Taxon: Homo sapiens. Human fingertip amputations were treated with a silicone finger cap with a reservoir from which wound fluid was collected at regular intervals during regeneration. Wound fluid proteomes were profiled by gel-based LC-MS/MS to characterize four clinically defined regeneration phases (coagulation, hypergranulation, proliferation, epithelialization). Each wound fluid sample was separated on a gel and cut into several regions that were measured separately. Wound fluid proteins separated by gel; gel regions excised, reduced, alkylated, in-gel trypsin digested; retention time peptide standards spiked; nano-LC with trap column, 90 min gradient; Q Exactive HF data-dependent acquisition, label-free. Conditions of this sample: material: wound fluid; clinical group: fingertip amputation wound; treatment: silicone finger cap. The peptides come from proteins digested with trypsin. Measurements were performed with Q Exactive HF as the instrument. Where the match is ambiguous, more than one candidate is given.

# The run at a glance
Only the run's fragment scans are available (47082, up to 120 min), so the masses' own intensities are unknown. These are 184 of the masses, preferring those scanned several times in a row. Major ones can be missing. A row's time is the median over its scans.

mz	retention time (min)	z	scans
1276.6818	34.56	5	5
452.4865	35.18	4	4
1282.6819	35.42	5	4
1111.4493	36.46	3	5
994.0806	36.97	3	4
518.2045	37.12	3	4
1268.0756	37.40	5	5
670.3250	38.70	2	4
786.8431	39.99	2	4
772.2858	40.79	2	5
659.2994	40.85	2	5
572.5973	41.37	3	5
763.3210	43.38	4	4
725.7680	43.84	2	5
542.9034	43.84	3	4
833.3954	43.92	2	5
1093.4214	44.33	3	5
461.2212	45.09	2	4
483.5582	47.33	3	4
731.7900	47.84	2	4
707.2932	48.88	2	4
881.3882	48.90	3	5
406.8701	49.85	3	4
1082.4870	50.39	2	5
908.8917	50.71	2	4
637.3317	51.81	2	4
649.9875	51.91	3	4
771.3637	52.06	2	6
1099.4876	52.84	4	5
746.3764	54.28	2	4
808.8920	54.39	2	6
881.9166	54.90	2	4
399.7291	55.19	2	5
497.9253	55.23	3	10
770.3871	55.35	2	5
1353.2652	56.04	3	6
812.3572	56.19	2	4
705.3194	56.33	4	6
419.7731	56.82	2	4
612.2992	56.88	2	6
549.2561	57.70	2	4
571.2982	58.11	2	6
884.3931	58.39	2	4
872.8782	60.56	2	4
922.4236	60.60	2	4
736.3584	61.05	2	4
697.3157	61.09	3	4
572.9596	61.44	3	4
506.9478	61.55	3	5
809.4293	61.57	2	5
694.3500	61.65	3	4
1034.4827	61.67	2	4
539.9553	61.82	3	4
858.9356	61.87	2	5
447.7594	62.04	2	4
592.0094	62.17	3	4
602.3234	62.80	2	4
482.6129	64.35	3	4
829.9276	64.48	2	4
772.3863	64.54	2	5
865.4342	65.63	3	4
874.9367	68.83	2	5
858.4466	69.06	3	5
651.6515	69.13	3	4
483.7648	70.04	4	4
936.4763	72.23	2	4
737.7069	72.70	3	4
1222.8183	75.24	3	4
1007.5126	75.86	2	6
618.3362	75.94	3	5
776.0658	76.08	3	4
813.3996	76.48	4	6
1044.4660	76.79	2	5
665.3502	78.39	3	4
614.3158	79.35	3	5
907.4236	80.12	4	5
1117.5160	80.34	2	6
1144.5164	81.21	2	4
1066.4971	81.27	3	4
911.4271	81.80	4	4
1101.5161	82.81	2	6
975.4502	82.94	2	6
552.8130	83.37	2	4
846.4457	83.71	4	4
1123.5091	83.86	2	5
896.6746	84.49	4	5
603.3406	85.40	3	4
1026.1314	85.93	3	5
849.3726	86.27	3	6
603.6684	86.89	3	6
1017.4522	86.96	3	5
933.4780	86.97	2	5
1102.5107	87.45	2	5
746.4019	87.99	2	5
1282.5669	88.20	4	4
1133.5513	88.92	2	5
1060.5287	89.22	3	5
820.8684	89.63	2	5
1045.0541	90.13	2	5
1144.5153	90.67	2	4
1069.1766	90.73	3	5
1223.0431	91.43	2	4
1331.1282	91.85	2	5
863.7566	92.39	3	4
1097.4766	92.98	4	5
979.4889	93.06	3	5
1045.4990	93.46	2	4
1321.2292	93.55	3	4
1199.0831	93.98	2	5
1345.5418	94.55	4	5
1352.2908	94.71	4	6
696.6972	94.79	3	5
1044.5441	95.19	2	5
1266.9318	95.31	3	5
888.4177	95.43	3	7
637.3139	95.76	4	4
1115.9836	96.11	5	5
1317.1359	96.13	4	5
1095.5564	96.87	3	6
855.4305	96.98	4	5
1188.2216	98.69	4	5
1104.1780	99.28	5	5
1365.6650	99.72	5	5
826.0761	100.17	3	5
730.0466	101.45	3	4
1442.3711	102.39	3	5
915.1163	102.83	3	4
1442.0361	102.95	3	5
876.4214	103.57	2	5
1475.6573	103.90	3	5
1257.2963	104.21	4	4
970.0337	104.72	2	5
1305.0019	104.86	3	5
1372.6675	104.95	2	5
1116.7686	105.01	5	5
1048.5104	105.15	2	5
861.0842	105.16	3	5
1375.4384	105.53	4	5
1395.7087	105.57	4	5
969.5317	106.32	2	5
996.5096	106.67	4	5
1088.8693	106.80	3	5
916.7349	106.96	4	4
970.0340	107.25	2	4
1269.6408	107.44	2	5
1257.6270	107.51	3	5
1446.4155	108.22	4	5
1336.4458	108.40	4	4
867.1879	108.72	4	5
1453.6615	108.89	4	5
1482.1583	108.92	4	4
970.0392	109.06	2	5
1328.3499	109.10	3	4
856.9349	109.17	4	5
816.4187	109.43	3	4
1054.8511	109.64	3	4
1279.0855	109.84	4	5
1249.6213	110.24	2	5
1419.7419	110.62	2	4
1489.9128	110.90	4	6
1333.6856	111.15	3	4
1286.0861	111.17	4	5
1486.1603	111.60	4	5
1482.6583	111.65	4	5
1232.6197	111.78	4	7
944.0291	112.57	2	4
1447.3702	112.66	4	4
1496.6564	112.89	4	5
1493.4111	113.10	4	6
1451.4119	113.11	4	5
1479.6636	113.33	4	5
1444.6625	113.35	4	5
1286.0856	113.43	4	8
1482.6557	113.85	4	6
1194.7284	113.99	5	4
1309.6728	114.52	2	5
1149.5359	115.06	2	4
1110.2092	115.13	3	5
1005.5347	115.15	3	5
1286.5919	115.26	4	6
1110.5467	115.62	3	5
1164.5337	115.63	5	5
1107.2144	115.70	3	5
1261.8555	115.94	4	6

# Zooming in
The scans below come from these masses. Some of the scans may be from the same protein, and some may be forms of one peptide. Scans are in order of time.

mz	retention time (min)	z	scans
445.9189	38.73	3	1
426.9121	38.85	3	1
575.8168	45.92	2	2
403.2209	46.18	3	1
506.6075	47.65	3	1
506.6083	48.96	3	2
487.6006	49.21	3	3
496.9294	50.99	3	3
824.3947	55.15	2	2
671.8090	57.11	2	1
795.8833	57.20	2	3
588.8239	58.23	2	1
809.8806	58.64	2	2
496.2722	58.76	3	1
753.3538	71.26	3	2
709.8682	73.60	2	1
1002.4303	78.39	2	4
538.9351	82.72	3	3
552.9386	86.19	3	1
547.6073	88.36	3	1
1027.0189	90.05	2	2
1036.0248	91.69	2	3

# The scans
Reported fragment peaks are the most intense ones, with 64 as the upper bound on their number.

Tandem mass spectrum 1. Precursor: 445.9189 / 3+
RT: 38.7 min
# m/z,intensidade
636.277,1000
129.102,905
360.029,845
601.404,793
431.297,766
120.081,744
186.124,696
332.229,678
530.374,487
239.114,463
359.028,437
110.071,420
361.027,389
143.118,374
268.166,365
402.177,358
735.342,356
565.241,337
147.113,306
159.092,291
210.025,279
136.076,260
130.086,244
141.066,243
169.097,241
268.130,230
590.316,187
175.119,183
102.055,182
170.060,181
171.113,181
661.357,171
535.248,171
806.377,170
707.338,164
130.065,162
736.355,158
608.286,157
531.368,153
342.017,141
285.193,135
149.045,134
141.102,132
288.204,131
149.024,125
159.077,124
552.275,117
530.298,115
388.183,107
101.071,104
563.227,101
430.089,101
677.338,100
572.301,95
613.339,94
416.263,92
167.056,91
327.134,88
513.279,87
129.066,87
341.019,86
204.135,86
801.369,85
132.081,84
Call: THYYAVAVVK(+57.02)K (75%)
From: Lactotransferrin (LTF, P02788), if the peptide is right
Ions assigned:
y1	147.11
y2	332.23
y3	431.30
y4	530.37
y5	601.40
b2	239.11
b3	402.18
b4	565.24
b5	636.28
b6	735.34
b7	806.38
y1-H2O	129.10
y1-NH3	130.09
a5	608.29
imm H	110.07
imm Y	136.08

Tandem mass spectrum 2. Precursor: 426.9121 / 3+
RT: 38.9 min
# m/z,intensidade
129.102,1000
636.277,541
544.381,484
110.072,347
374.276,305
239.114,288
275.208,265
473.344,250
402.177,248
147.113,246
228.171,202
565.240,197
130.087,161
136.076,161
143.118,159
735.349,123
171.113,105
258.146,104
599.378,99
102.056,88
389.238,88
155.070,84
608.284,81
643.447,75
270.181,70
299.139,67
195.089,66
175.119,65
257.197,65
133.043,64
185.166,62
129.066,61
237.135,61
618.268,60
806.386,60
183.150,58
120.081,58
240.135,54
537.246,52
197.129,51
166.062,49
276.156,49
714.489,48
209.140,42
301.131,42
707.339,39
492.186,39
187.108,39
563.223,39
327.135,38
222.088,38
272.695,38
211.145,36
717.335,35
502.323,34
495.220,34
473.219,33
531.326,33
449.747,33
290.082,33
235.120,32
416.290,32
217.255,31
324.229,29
Call: THYYAVAVVKK (99%)
From: Lactotransferrin (LTF, P02788)
Ions assigned:
y1	147.11
y2	275.21
y3	374.28
y4	473.34
y5	544.38
y5²⁺	272.70
y6	643.45
y7	714.49
b2	239.11
b3	402.18
b4	565.24
b5	636.28
b6	735.35
b7	806.39
y1-H2O	129.10
y1-NH3	130.09
y2-H2O	257.20
b5-H2O	618.27
b6-H2O	717.34
a4	537.25
a5	608.28
int. AV-CO	143.12
int. AV	171.11
int. VK	228.17
int. VAV	270.18
int. YY-CO	299.14
int. HY	301.13
int. YY	327.14
imm H	110.07
imm Y	136.08

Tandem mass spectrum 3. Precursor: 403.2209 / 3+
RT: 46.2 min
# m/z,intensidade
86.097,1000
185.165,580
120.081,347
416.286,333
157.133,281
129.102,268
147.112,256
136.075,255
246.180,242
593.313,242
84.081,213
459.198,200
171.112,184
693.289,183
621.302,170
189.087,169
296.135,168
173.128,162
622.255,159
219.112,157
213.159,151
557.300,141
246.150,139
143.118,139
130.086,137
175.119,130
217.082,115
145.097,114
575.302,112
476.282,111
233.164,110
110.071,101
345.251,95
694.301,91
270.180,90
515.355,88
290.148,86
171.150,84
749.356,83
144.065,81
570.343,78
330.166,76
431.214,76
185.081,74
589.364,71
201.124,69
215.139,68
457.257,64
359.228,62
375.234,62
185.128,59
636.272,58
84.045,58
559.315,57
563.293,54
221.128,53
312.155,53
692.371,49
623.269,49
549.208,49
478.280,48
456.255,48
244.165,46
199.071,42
Call: TH(+57.02)YYAVAVVK (45%) / (+57.02)-THYYAVAVVK (30%)
These differ only in where the modification sits.
From: Lactotransferrin (LTF, P02788), if the peptide is right
Ions assigned for the leading candidate:
y1	147.11
y2	246.18
y3	345.25
y3²⁺	173.13
y4	416.29
y5	515.36
y7²⁺	375.23
b2	296.14
b3	459.20
b4	622.26
b5	693.29
y1-H2O	129.10
y1-NH3	130.09
int. VAV	270.18
imm K-NH3	84.08
imm H	110.07
imm Y	136.08

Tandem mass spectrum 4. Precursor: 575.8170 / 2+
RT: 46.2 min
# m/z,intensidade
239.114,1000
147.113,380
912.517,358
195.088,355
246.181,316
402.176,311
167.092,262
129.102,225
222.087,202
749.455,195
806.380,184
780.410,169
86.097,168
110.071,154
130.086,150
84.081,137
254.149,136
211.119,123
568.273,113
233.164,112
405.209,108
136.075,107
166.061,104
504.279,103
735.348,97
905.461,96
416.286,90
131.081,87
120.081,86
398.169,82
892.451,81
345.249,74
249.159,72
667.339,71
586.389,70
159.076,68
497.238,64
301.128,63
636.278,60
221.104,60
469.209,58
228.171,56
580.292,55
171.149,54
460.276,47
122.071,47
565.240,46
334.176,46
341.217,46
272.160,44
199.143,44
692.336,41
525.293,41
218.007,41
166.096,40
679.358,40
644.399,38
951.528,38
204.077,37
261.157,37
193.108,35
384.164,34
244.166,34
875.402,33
Relative to scan 2, this peptide measures about 128.10 Da lighter. The peaks in common include that scan's b2, b3, b4, b5, b6, b7 and y1. Shifted by that mass: scan 2's y3 to 246.18 (y2 here), y4 to 345.25 (y3 here), y5 to 416.29 (y4 here), y7 to 586.39 (y6 here).
Call: THYYAVAVVK (99%)
From: Lactotransferrin (LTF, P02788)
Ions assigned:
y1	147.11
y2	246.18
y3	345.25
y4	416.29
y6	586.39
y7	749.46
y8	912.52
y9²⁺	525.29
b2	239.11
b3	402.18
b4	565.24
b5	636.28
b6	735.35
b7	806.38
y1-H2O	129.10
y1-NH3	130.09
y2-H2O	228.17
b2-H2O	221.10
b3-H2O	384.16
a2	211.12
int. VV-CO	171.15
int. VV	199.14
int. HY	301.13
int. YAV	334.18
int. AVAV	341.22
int. YYA	398.17
int. YYAV	497.24
imm K-NH3	84.08
imm H	110.07
imm Y	136.08

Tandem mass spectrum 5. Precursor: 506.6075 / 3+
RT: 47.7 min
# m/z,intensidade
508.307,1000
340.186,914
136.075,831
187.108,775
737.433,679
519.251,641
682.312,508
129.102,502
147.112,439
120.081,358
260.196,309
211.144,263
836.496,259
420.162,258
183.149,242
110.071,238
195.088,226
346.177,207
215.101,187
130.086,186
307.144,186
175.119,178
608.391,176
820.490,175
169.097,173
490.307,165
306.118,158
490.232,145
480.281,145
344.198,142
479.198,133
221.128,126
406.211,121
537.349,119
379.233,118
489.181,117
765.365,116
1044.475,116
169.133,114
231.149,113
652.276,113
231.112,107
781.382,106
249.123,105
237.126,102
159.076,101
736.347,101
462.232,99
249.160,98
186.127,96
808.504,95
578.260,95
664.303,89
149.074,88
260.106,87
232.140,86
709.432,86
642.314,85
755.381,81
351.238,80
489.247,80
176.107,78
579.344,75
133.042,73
Call: LRPVAAEVYGTE(+57.02)R (70%)
From: Lactotransferrin (LTF, P02788), if the peptide is right
Ions assigned:
y1	175.12
y3	462.23
y4	519.25
y5	682.31
y6	781.38
b5	537.35
b6	608.39
b7	737.43
b8	836.50
y5-H2O	664.30
a7	709.43
a8	808.50
imm Y	136.08

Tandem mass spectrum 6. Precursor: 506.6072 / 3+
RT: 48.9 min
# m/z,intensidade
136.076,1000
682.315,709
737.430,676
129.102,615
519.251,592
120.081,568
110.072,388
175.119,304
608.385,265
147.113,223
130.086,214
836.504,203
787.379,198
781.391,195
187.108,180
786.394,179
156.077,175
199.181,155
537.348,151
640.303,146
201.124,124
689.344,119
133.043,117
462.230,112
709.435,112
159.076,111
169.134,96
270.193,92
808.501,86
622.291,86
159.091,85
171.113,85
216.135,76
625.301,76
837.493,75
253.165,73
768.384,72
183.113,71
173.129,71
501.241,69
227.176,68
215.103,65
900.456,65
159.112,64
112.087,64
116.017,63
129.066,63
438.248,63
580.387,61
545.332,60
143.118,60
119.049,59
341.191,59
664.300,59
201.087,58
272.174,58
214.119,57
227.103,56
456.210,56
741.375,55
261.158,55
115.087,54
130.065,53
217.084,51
Call: LRPVAAEVYGTE(+57.02)R (75%)
From: Lactotransferrin (LTF, P02788), if the peptide is right
Ions assigned:
y1	175.12
y3	462.23
y4	519.25
y5	682.32
y6	781.39
b2	270.19
b5	537.35
b6	608.39
b7	737.43
b8	836.50
y4-H2O	501.24
y5-H2O	664.30
b2-NH3	253.17
a7	709.44
a8	808.50
int. VA-CO	143.12
int. GT	159.08
int. VA	171.11
int. AE	201.09
imm R-NH3	112.09
imm Y	136.08

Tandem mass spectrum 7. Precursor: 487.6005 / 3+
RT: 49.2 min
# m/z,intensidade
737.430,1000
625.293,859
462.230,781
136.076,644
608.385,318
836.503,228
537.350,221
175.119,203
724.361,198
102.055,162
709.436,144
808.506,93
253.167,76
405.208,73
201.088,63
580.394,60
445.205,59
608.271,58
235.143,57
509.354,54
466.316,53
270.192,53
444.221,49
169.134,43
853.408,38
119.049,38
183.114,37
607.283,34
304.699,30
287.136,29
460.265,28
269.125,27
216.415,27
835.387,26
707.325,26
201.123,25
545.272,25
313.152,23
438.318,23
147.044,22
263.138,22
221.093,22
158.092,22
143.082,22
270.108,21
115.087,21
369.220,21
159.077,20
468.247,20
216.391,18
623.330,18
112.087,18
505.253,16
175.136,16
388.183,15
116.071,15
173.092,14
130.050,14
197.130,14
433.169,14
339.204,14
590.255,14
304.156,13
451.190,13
Call: LRPVAAEVYGTER (99%)
From: Lactotransferrin (LTF, P02788)
Ions assigned:
y1	175.12
y2	304.16
y3	405.21
y4	462.23
y5	625.29
y5²⁺	313.15
y6	724.36
y7	853.41
b2	270.19
b4	466.32
b5	537.35
b6	608.39
b6²⁺	304.70
b7	737.43
b7²⁺	369.22
b8	836.50
y1-NH3	158.09
y2-NH3	287.14
y3-NH3	388.18
y4-H2O	444.22
y4-NH3	445.21
y5-H2O	607.28
y5-NH3	608.27
y6-NH3	707.33
y7-H2O	835.39
b2-NH3	253.17
a4	438.32
a5	509.35
a6	580.39
a7	709.44
a8	808.51
int. AA-CO	115.09
int. AA	143.08
int. GT	159.08
int. PV-CO	169.13
int. AE-CO	173.09
int. PV	197.13
int. AE	201.09
int. YG	221.09
int. VY-CO	235.14
int. VY	263.14
int. PVAA	339.20
int. PVAAE	468.25
imm E	102.06
imm R-NH3	112.09
imm Y	136.08

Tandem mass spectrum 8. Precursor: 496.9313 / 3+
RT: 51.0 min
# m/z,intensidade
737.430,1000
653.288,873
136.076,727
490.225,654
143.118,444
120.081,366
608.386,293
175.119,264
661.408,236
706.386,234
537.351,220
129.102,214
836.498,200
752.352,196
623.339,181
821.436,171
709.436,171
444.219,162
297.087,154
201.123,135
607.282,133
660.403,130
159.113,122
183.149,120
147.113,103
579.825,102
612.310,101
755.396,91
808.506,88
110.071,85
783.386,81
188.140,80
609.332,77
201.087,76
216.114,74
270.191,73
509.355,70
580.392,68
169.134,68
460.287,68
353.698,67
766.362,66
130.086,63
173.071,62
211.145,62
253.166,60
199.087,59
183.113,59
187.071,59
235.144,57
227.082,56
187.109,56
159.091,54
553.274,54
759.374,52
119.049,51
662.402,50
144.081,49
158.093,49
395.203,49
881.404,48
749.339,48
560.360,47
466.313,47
Relative to scan 7, the neutral mass is about 27.99 Da heavier. Shared peaks include that scan's b2, b4, b5, b6, b7, b8 and y1. Moved by the same mass: scan 7's y4 to 490.23, y5 to 653.29, y6 to 752.35, y7 to 881.40.
Call: LRPVAAEVYGT(+27.99)ER (85%)
From: Lactotransferrin (LTF, P02788)
Ions assigned:
y1	175.12
y4	490.23
y5	653.29
y6	752.35
y7	881.40
b2	270.19
b4	466.31
b5	537.35
b6	608.39
b7	737.43
b8	836.50
y1-NH3	158.09
b2-NH3	253.17
a5	509.36
a6	580.39
a7	709.44
a8	808.51
int. GT(+27.99)	187.07
int. AE	201.09
imm Y	136.08

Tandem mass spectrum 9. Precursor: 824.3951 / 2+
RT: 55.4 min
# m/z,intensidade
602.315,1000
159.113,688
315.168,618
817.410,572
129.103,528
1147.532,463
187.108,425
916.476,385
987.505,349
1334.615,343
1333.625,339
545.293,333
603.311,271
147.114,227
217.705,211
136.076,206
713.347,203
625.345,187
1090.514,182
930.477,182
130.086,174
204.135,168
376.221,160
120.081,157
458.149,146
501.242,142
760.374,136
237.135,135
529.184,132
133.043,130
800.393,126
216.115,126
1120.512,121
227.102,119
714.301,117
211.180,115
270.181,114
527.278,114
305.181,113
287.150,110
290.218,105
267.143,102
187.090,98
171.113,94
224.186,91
Call: none found

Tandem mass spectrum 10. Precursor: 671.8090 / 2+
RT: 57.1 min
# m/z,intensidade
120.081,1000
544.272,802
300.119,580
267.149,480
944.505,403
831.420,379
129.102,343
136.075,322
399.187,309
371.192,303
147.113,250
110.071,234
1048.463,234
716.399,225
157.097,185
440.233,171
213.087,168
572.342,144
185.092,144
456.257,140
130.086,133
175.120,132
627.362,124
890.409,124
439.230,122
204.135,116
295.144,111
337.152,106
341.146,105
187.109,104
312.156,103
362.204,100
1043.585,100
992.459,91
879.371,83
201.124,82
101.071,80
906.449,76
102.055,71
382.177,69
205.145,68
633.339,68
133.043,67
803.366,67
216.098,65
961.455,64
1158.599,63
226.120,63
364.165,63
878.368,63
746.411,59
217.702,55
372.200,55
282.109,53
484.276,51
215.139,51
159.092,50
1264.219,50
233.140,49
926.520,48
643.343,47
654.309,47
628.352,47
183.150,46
Call: FFSASC(+57.02)VPGAD(+57.02)K (70%)
From: Lactotransferrin (LTF, P02788), if the peptide is right
Ions assigned:
y1	147.11
y5	544.27
y6	643.34
y7	803.37
y8	890.41
y9	961.46
y10	1048.46
b2	295.14
b3	382.18
y1-H2O	129.10
y1-NH3	130.09
b3-H2O	364.17
a2	267.15
int. PGA	226.12
imm F	120.08
imm C(cam)	133.04

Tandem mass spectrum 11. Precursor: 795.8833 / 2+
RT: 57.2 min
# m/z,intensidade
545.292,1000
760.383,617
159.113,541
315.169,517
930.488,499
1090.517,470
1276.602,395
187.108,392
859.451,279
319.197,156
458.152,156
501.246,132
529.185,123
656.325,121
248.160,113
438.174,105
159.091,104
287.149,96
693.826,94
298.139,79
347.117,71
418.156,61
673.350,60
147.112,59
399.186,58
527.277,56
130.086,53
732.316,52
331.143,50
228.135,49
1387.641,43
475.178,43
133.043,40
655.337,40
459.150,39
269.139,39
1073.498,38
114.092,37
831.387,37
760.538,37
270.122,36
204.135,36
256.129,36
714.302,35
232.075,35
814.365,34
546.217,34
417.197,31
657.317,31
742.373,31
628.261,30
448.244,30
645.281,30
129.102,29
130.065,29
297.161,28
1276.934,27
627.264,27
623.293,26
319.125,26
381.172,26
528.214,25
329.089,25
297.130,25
Call: SVQWC(+57.02)AVSQPEATK (99%)
From: Lactotransferrin (LTF, P02788)
Ions assigned:
y1	147.11
y2	248.16
y3	319.20
y4	448.24
y5	545.29
y6	673.35
y7	760.38
y8	859.45
y9	930.49
y10	1090.52
y11	1276.60
b2	187.11
b3	315.17
b4	501.25
b6	732.32
b7	831.39
y1-H2O	129.10
y1-NH3	130.09
y5-H2O	527.28
y6-H2O	655.34
y6-NH3	656.33
y7-H2O	742.37
y10-NH3	1073.50
y12-NH3	1387.64
y12-H2O²⁺	693.83
b3-NH3	298.14
b6-H2O	714.30
a2	159.11
int. VQ	228.14
int. C(+57.02)A	232.08
int. WC(+57.02)-CO	319.13
int. C(+57.02)AV	331.14
int. WC(+57.02)	347.12
int. PEAT	399.19
int. WC(+57.02)A	418.16
int. QWC(+57.02)	475.18
imm C(cam)	133.04
imm W	159.09

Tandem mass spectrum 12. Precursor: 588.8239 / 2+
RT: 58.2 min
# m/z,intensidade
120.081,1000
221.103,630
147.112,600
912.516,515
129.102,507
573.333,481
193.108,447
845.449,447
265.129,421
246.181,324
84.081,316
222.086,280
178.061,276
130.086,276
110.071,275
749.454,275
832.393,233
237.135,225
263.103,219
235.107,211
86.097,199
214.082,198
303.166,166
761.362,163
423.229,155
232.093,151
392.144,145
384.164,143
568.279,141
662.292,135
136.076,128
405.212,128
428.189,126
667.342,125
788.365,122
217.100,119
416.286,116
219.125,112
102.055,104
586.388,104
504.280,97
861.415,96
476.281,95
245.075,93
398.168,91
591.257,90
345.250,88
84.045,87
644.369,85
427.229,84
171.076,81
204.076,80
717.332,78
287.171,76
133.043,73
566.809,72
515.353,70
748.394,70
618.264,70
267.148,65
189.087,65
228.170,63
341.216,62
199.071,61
Against scan 4, the neutral mass is about 26.01 Da heavier. The peaks in common include that scan's y1, y2, y3, y4, y6, y7 and y8. Moved by the same mass: that scan's b2 to 265.13, b3 to 428.19, b4 to 591.26, b5 to 662.29, b6 to 761.36.
Call: (+26.02)-THYYAVAVVK (80%)
From: Lactotransferrin (LTF, P02788), if the peptide is right
Ions assigned:
y1	147.11
y2	246.18
y3	345.25
y4	416.29
y5	515.35
y6	586.39
y7	749.45
y8	912.52
b2	265.13
b3	428.19
b4	591.26
b5	662.29
b6	761.36
b7	832.39
y1-H2O	129.10
y1-NH3	130.09
y2-H2O	228.17
a2	237.14
int. AVAV	341.22
int. YYA	398.17
int. YAVA	405.21
imm K-NH3	84.08
imm H	110.07
imm Y	136.08

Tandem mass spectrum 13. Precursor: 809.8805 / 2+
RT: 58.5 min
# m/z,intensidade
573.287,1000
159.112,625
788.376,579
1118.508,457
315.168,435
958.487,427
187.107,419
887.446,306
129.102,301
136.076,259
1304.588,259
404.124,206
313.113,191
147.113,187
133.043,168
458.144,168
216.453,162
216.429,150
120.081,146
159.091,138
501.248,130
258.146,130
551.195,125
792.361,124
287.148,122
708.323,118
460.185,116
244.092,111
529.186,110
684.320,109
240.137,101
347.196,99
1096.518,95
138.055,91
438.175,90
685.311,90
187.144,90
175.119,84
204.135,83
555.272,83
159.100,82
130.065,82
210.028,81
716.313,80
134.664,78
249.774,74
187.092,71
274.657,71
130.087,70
Against scan 11, this peptide measures about 27.99 Da heavier. Recurring here: that scan's b2, b3, b4 and y1. Shifted by that mass: scan 11's y3 to 347.20, y5 to 573.29, y7 to 788.38, y8 to 887.45, y9 to 958.49.
Call: SVQWC(+57.02)AVSQPEAT(+27.99)K (90%)
From: Lactotransferrin (LTF, P02788)
Ions assigned:
y1	147.11
y3	347.20
y5	573.29
y7	788.38
y8	887.45
y9	958.49
y10	1118.51
y11	1304.59
b2	187.11
b3	315.17
b4	501.25
y1-H2O	129.10
y1-NH3	130.09
y2-H2O	258.15
y5-H2O	555.27
y6-NH3	684.32
y12-NH3²⁺	708.32
a2	159.11
imm C(cam)	133.04
imm W	159.09

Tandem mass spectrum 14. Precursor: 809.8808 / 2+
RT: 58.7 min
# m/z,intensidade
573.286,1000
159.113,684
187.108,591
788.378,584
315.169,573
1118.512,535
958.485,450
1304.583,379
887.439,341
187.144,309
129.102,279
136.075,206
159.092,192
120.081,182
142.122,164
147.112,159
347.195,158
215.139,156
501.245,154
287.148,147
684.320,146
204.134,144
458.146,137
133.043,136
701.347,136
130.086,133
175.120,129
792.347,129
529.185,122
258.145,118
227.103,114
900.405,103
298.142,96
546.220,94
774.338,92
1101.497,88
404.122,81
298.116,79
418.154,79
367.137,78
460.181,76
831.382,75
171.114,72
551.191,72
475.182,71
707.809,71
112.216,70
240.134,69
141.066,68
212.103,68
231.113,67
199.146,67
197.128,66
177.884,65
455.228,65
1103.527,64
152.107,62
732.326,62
Same precursor as scan 13 and at about the same time. Recurring here: that scan's y1, y3, y5, y7, y8, y9, y10 and y11.
Call: SVQWC(+57.02)AVSQPEAT(+27.99)K (90%)
From: Lactotransferrin (LTF, P02788)
Ions assigned:
y1	147.11
y3	347.20
y5	573.29
y6	701.35
y7	788.38
y8	887.44
y9	958.49
y10	1118.51
y11	1304.58
b2	187.11
b3	315.17
b4	501.25
b7	831.38
y1-H2O	129.10
y1-NH3	130.09
y2-H2O	258.15
y6-NH3	684.32
y10-NH3	1101.50
b3-NH3	298.14
b8-H2O	900.41
a2	159.11
int. AV	171.11
int. PE	227.10
int. WC(+57.02)A	418.15
imm C(cam)	133.04
imm W	159.09

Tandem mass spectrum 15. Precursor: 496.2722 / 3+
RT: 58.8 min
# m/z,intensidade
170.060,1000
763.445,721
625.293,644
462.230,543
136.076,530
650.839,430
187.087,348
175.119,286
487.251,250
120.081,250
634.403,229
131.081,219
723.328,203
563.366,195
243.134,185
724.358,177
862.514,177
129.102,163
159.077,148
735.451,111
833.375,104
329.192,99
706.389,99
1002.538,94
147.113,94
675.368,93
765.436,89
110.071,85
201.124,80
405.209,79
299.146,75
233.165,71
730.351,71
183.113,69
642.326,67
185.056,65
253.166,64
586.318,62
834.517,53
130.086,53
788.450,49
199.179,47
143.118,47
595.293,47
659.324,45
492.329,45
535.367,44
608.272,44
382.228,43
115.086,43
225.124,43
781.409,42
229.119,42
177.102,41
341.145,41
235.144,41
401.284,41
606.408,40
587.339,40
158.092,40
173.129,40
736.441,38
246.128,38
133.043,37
Call: no peptide assigned

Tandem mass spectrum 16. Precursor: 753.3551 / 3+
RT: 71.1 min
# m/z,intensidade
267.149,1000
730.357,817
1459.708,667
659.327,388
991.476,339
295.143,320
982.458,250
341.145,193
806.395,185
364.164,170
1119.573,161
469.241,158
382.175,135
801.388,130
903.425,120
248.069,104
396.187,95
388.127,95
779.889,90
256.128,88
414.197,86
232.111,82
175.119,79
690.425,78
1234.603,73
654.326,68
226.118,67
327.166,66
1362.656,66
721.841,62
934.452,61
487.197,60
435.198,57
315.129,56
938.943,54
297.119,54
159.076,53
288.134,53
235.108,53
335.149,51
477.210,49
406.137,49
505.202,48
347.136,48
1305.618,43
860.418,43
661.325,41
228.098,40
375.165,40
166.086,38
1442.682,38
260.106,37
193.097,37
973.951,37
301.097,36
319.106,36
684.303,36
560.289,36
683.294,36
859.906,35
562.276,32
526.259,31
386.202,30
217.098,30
Call: FFSASC(+57.02)VPGADKGQFPNLC(+57.02)R (99%)
From: Lactotransferrin (LTF, P02788)
Ions assigned:
y1	175.12
y2	335.15
y4	562.28
y5	659.33
y6	806.40
y7	934.45
y8	991.48
y9	1119.57
y9²⁺	560.29
y10	1234.60
y12	1362.66
y13	1459.71
y13²⁺	730.36
y14²⁺	779.89
y15²⁺	859.91
y16²⁺	903.43
y17²⁺	938.94
y18²⁺	982.46
b2	295.14
b3	382.18
y13-NH3	1442.68
y13-NH3²⁺	721.84
y18-NH3²⁺	973.95
b3-H2O	364.16
b4-H2O	435.20
a2	267.15
int. SA	159.08
int. FS-H2O	217.10
int. PGA	226.12
int. C(+57.02)V-CO	232.11
int. FS	235.11
int. SC(+57.02)	248.07
int. C(+57.02)V	260.11
int. ASC(+57.02)-H2O	301.10
int. ASC(+57.02)	319.11
int. PGAD	341.15
int. SC(+57.02)V	347.14
int. SASC(+57.02)	406.14
int. PGADK	469.24
int. PGADKG	526.26

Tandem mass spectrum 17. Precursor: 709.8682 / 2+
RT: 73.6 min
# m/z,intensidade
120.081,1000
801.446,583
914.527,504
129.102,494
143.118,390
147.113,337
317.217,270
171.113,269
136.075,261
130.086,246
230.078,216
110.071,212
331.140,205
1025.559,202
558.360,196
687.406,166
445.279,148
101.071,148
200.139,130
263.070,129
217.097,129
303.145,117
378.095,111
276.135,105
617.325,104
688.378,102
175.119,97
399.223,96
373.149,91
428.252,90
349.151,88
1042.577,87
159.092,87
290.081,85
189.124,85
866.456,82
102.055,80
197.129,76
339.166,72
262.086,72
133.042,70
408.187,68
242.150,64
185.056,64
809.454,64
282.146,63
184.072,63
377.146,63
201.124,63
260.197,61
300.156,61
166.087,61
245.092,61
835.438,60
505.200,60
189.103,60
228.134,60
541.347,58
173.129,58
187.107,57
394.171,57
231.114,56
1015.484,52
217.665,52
Call: (+27.99)-GGSFQLNELQGLK (55%) / GGS(+27.99)FQLNELQGLK (35%)
These differ only in where the modification sits.
From: Lactotransferrin (LTF, P02788)
Ions assigned for the leading candidate:
y1	147.11
y2	260.20
y3	317.22
y4	445.28
y5	558.36
y6	687.41
y7	801.45
y8	914.53
y9	1042.58
b3	230.08
b4	377.15
b5	505.20
y1-H2O	129.10
y1-NH3	130.09
y4-NH3	428.25
y9-NH3	1025.56
a4	349.15
int. GL-CO	143.12
int. GL	171.11
int. LN-CO	200.14
int. LN	228.13
int. QL	242.15
int. FQ	276.14
imm Q	101.07
imm E	102.06
imm F	120.08

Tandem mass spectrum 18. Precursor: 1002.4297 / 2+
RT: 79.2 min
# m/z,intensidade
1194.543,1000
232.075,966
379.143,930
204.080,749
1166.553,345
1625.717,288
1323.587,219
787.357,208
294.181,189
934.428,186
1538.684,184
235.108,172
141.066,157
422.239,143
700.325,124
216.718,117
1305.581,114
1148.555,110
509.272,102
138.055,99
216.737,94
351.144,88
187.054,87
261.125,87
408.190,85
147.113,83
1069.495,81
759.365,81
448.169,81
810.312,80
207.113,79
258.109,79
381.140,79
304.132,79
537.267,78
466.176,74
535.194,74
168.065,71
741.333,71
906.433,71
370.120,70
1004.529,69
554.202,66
Call: C(+57.02)AFSSQEPYFSYS(+27.99)GAFK (85%)
From: Lactotransferrin (LTF, P02788)
Ions assigned:
y1	147.11
y2	294.18
y4	422.24
y5	537.27
y6	700.33
y7	787.36
y8	934.43
y10	1194.54
y11	1323.59
y13	1538.68
y14	1625.72
b2	232.08
b3	379.14
b4	466.18
b7	810.31
y11-H2O	1305.58
b4-H2O	448.17
b5-H2O	535.19
a2	204.08
a3	351.14
int. FS-CO	207.11
int. FS	235.11
int. QE	258.11
int. PY	261.13
int. PYF	408.19

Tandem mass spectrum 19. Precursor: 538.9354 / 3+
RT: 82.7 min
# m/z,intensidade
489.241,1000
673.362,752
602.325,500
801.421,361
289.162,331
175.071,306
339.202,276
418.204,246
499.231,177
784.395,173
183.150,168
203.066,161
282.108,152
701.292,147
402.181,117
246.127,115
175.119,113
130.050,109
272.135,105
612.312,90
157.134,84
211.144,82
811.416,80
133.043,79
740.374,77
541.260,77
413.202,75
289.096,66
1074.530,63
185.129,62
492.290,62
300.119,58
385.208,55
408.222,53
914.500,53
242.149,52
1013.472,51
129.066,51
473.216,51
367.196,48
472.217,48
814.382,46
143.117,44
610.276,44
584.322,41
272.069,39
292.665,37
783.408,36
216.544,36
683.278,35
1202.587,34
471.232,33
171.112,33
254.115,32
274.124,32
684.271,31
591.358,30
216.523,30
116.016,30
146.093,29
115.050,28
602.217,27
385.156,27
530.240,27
Call: DSPIQC(+57.02)IQAIAENR (99%)
From: Lactotransferrin (LTF, P02788)
Ions assigned:
y1	175.12
y2	289.16
y3	418.20
y4	489.24
y5	602.33
y6	673.36
y7	801.42
y8	914.50
y9	1074.53
y10	1202.59
b2	203.07
b3	300.12
b4	413.20
b5	541.26
b6	701.29
b7	814.38
b9	1013.47
y2-NH3	272.14
y4-H2O	471.23
y4-NH3	472.22
y7-H2O	783.41
y7-NH3	784.40
b3-H2O	282.11
b6-H2O	683.28
b6-NH3	684.27
a2	175.07
a4	385.21
int. AI-CO	157.13
int. PI-CO	183.15
int. AI	185.13
int. PI	211.14
int. IQ	242.15
int. C(+57.02)I-CO	246.13
int. C(+57.02)I	274.12
int. QC(+57.02)	289.10
int. PIQ	339.20
int. IQC(+57.02)	402.18
int. C(+57.02)IQA	473.22
int. PIQC(+57.02)	499.23
int. QC(+57.02)IQ	530.24
int. PIQC(+57.02)I	612.31
int. PIQC(+57.02)IQ	740.37
imm C(cam)	133.04

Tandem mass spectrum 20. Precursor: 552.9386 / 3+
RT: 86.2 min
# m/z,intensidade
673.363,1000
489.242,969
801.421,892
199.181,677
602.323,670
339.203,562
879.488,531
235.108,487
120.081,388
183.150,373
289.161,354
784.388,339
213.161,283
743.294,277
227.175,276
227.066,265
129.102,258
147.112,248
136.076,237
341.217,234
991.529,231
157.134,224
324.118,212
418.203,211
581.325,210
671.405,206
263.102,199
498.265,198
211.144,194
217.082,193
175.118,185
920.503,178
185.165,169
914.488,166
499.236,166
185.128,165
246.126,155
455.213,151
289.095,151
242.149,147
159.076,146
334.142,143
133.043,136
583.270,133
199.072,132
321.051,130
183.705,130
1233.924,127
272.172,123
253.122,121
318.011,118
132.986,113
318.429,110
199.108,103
Against scan 19, this peptide measures about 42.01 Da heavier. Shared peaks include scan 19's y1, y2, y3, y4, y5, y6 and y7. Moved by the same mass: scan 19's b4 to 455.21, b5 to 583.27, b6 to 743.29.
Call: (+42.01)-DSPIQC(+57.02)IQAIAENR (85%)
From: Lactotransferrin (LTF, P02788)
Ions assigned:
y1	175.12
y2	289.16
y3	418.20
y4	489.24
y5	602.32
y6	673.36
y7	801.42
b4	455.21
b5	583.27
b6	743.29
y7-NH3	784.39
b2-H2O	227.07
b3-H2O	324.12
a2	217.08
int. AI-CO	157.13
int. PI-CO	183.15
int. AI	185.13
int. PI	211.14
int. IQ	242.15
int. QC(+57.02)	289.10
int. PIQ	339.20
int. PIQC(+57.02)	499.24
imm C(cam)	133.04

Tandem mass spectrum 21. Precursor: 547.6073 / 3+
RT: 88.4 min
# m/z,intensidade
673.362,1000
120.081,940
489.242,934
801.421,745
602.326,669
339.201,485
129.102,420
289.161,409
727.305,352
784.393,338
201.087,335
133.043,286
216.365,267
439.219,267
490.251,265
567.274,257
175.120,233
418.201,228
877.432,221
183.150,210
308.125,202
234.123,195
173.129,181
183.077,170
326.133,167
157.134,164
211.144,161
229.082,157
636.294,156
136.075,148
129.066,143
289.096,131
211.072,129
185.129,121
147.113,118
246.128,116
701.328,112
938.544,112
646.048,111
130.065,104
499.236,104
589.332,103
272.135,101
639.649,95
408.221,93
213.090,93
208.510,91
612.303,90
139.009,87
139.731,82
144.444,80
Against scan 19, the neutral mass is about 26.02 Da heavier. Recurring here: that scan's y1, y2, y3, y4, y5, y6 and y7. Moved by the same mass: that scan's b2 to 229.08, b3 to 326.13, b4 to 439.22, b5 to 567.27, b6 to 727.31.
Call: (+26.02)-DSPIQC(+57.02)IQAIAENR (90%)
From: Lactotransferrin (LTF, P02788)
Ions assigned:
y1	175.12
y2	289.16
y3	418.20
y4	489.24
y5	602.33
y6	673.36
y7	801.42
b2	229.08
b3	326.13
b4	439.22
b5	567.27
b6	727.31
y2-NH3	272.14
y7-NH3	784.39
b2-H2O	211.07
b3-H2O	308.13
a2	201.09
int. AI-CO	157.13
int. PI-CO	183.15
int. AI	185.13
int. PI	211.14
int. QC(+57.02)	289.10
int. PIQ	339.20
int. PIQC(+57.02)	499.24
imm C(cam)	133.04

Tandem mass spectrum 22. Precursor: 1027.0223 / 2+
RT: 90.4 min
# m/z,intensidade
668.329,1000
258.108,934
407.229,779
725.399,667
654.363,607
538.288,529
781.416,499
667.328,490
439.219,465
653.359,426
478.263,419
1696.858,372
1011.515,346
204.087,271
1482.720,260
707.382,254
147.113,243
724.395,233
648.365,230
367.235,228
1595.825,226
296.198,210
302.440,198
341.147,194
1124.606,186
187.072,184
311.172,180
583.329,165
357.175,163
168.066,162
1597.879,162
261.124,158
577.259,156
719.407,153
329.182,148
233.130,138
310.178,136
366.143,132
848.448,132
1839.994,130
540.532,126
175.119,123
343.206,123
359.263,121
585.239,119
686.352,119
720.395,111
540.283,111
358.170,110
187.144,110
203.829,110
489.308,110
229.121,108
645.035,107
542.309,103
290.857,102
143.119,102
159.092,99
Call: ADAVTLD(-18.01)GGFIYEAGLAPYK (85%)
From: Lactotransferrin (LTF, P02788)
Ions assigned:
y1	147.11
y2	310.18
y3	407.23
y4	478.26
y6	648.37
y7	719.41
y8	848.45
y9	1011.52
y10	1124.61
y14	1482.72
y15	1595.83
y16	1696.86
b2	187.07
b3	258.11
b4	357.18
b7	668.33
a4	329.18

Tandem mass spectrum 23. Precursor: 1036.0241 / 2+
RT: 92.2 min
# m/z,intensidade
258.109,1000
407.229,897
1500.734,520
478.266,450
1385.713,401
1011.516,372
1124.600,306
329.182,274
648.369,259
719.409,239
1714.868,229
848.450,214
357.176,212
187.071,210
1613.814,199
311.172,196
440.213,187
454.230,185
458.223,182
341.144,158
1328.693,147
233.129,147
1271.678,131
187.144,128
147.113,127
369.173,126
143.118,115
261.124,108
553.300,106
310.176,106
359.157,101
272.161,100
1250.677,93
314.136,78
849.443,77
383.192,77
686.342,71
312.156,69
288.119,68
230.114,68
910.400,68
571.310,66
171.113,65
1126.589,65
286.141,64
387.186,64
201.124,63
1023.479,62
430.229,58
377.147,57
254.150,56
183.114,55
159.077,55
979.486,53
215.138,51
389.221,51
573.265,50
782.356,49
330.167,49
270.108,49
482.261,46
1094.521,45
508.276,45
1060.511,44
Relative to scan 22, this peptide measures about 18.00 Da heavier. The peaks in common include that scan's y2, y3, y4, y6, y7, y8, y9 and y10. Shifted by that mass: that scan's b7 to 686.34, y14 to 1500.73, y15 to 1613.81, y16 to 1714.87.
Call: ADAVTLDGGFIYEAGLAPYK (99%)
From: Lactotransferrin (LTF, P02788)
Ions assigned:
y1	147.11
y2	310.18
y3	407.23
y4	478.27
y6	648.37
y7	719.41
y8	848.45
y9	1011.52
y10	1124.60
y11	1271.68
y12	1328.69
y13	1385.71
y14	1500.73
y15	1613.81
y16	1714.87
b2	187.07
b3	258.11
b4	357.18
b5	458.22
b6	571.31
b7	686.34
y3-H2O	389.22
b5-H2O	440.21
b6-H2O	553.30
a2	159.08
a3	230.11
a4	329.18
a5	430.23
int. AV-CO	143.12
int. AV	171.11
int. VT-H2O	183.11
int. TL-CO	187.14
int. VT	201.12
int. TL	215.14
int. PY-CO	233.13
int. AVT-H2O	254.15
int. PY	261.12
int. AVT	272.16
int. DAV	286.14
int. TLD-H2O	312.16
int. TLD	330.17
int. DGGF	377.15
int. DAVT	387.19

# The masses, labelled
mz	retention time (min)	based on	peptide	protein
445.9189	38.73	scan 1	THYYAVAVVK(+57.02)K (uncertain)	LTF, if the peptide is right
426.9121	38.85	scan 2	THYYAVAVVKK	LTF
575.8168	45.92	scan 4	THYYAVAVVK	LTF
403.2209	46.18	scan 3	TH(+57.02)YYAVAVVK (only a guess)	LTF, if the peptide is right
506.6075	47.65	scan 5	LRPVAAEVYGTE(+57.02)R (uncertain)	LTF, if the peptide is right
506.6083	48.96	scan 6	LRPVAAEVYGTE(+57.02)R (uncertain)	LTF, if the peptide is right
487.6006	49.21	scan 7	LRPVAAEVYGTER	LTF
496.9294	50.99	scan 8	LRPVAAEVYGT(+27.99)ER	LTF
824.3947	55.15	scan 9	unassigned	-
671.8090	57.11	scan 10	FFSASC(+57.02)VPGAD(+57.02)K (uncertain)	LTF, if the peptide is right
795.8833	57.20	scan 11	SVQWC(+57.02)AVSQPEATK	LTF
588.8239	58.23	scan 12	(+26.02)-THYYAVAVVK (uncertain)	LTF, if the peptide is right
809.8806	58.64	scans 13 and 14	SVQWC(+57.02)AVSQPEAT(+27.99)K	LTF
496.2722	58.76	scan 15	unassigned	-
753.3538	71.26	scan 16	FFSASC(+57.02)VPGADKGQFPNLC(+57.02)R	LTF
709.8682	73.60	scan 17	(+27.99)-GGSFQLNELQGLK (site uncertain)	LTF
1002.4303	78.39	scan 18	C(+57.02)AFSSQEPYFSYS(+27.99)GAFK	LTF
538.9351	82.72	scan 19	DSPIQC(+57.02)IQAIAENR	LTF
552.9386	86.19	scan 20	(+42.01)-DSPIQC(+57.02)IQAIAENR	LTF
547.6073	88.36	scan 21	(+26.02)-DSPIQC(+57.02)IQAIAENR	LTF
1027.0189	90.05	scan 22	ADAVTLD(-18.01)GGFIYEAGLAPYK	LTF
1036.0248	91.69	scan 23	ADAVTLDGGFIYEAGLAPYK	LTF

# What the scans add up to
- Scans 2, 4, 7, 8, 11, 13, 14, 16, 17, 18, 19, 20, 21, 22 and 23: 9 peptides of Lactotransferrin (LTF, P02788). These scans cover residues 24-37, 59-105, 109-132, 171-190 and 200-216 of its 710 residues. Scans 1, 3, 5, 6, 10 and 12 may belong here too.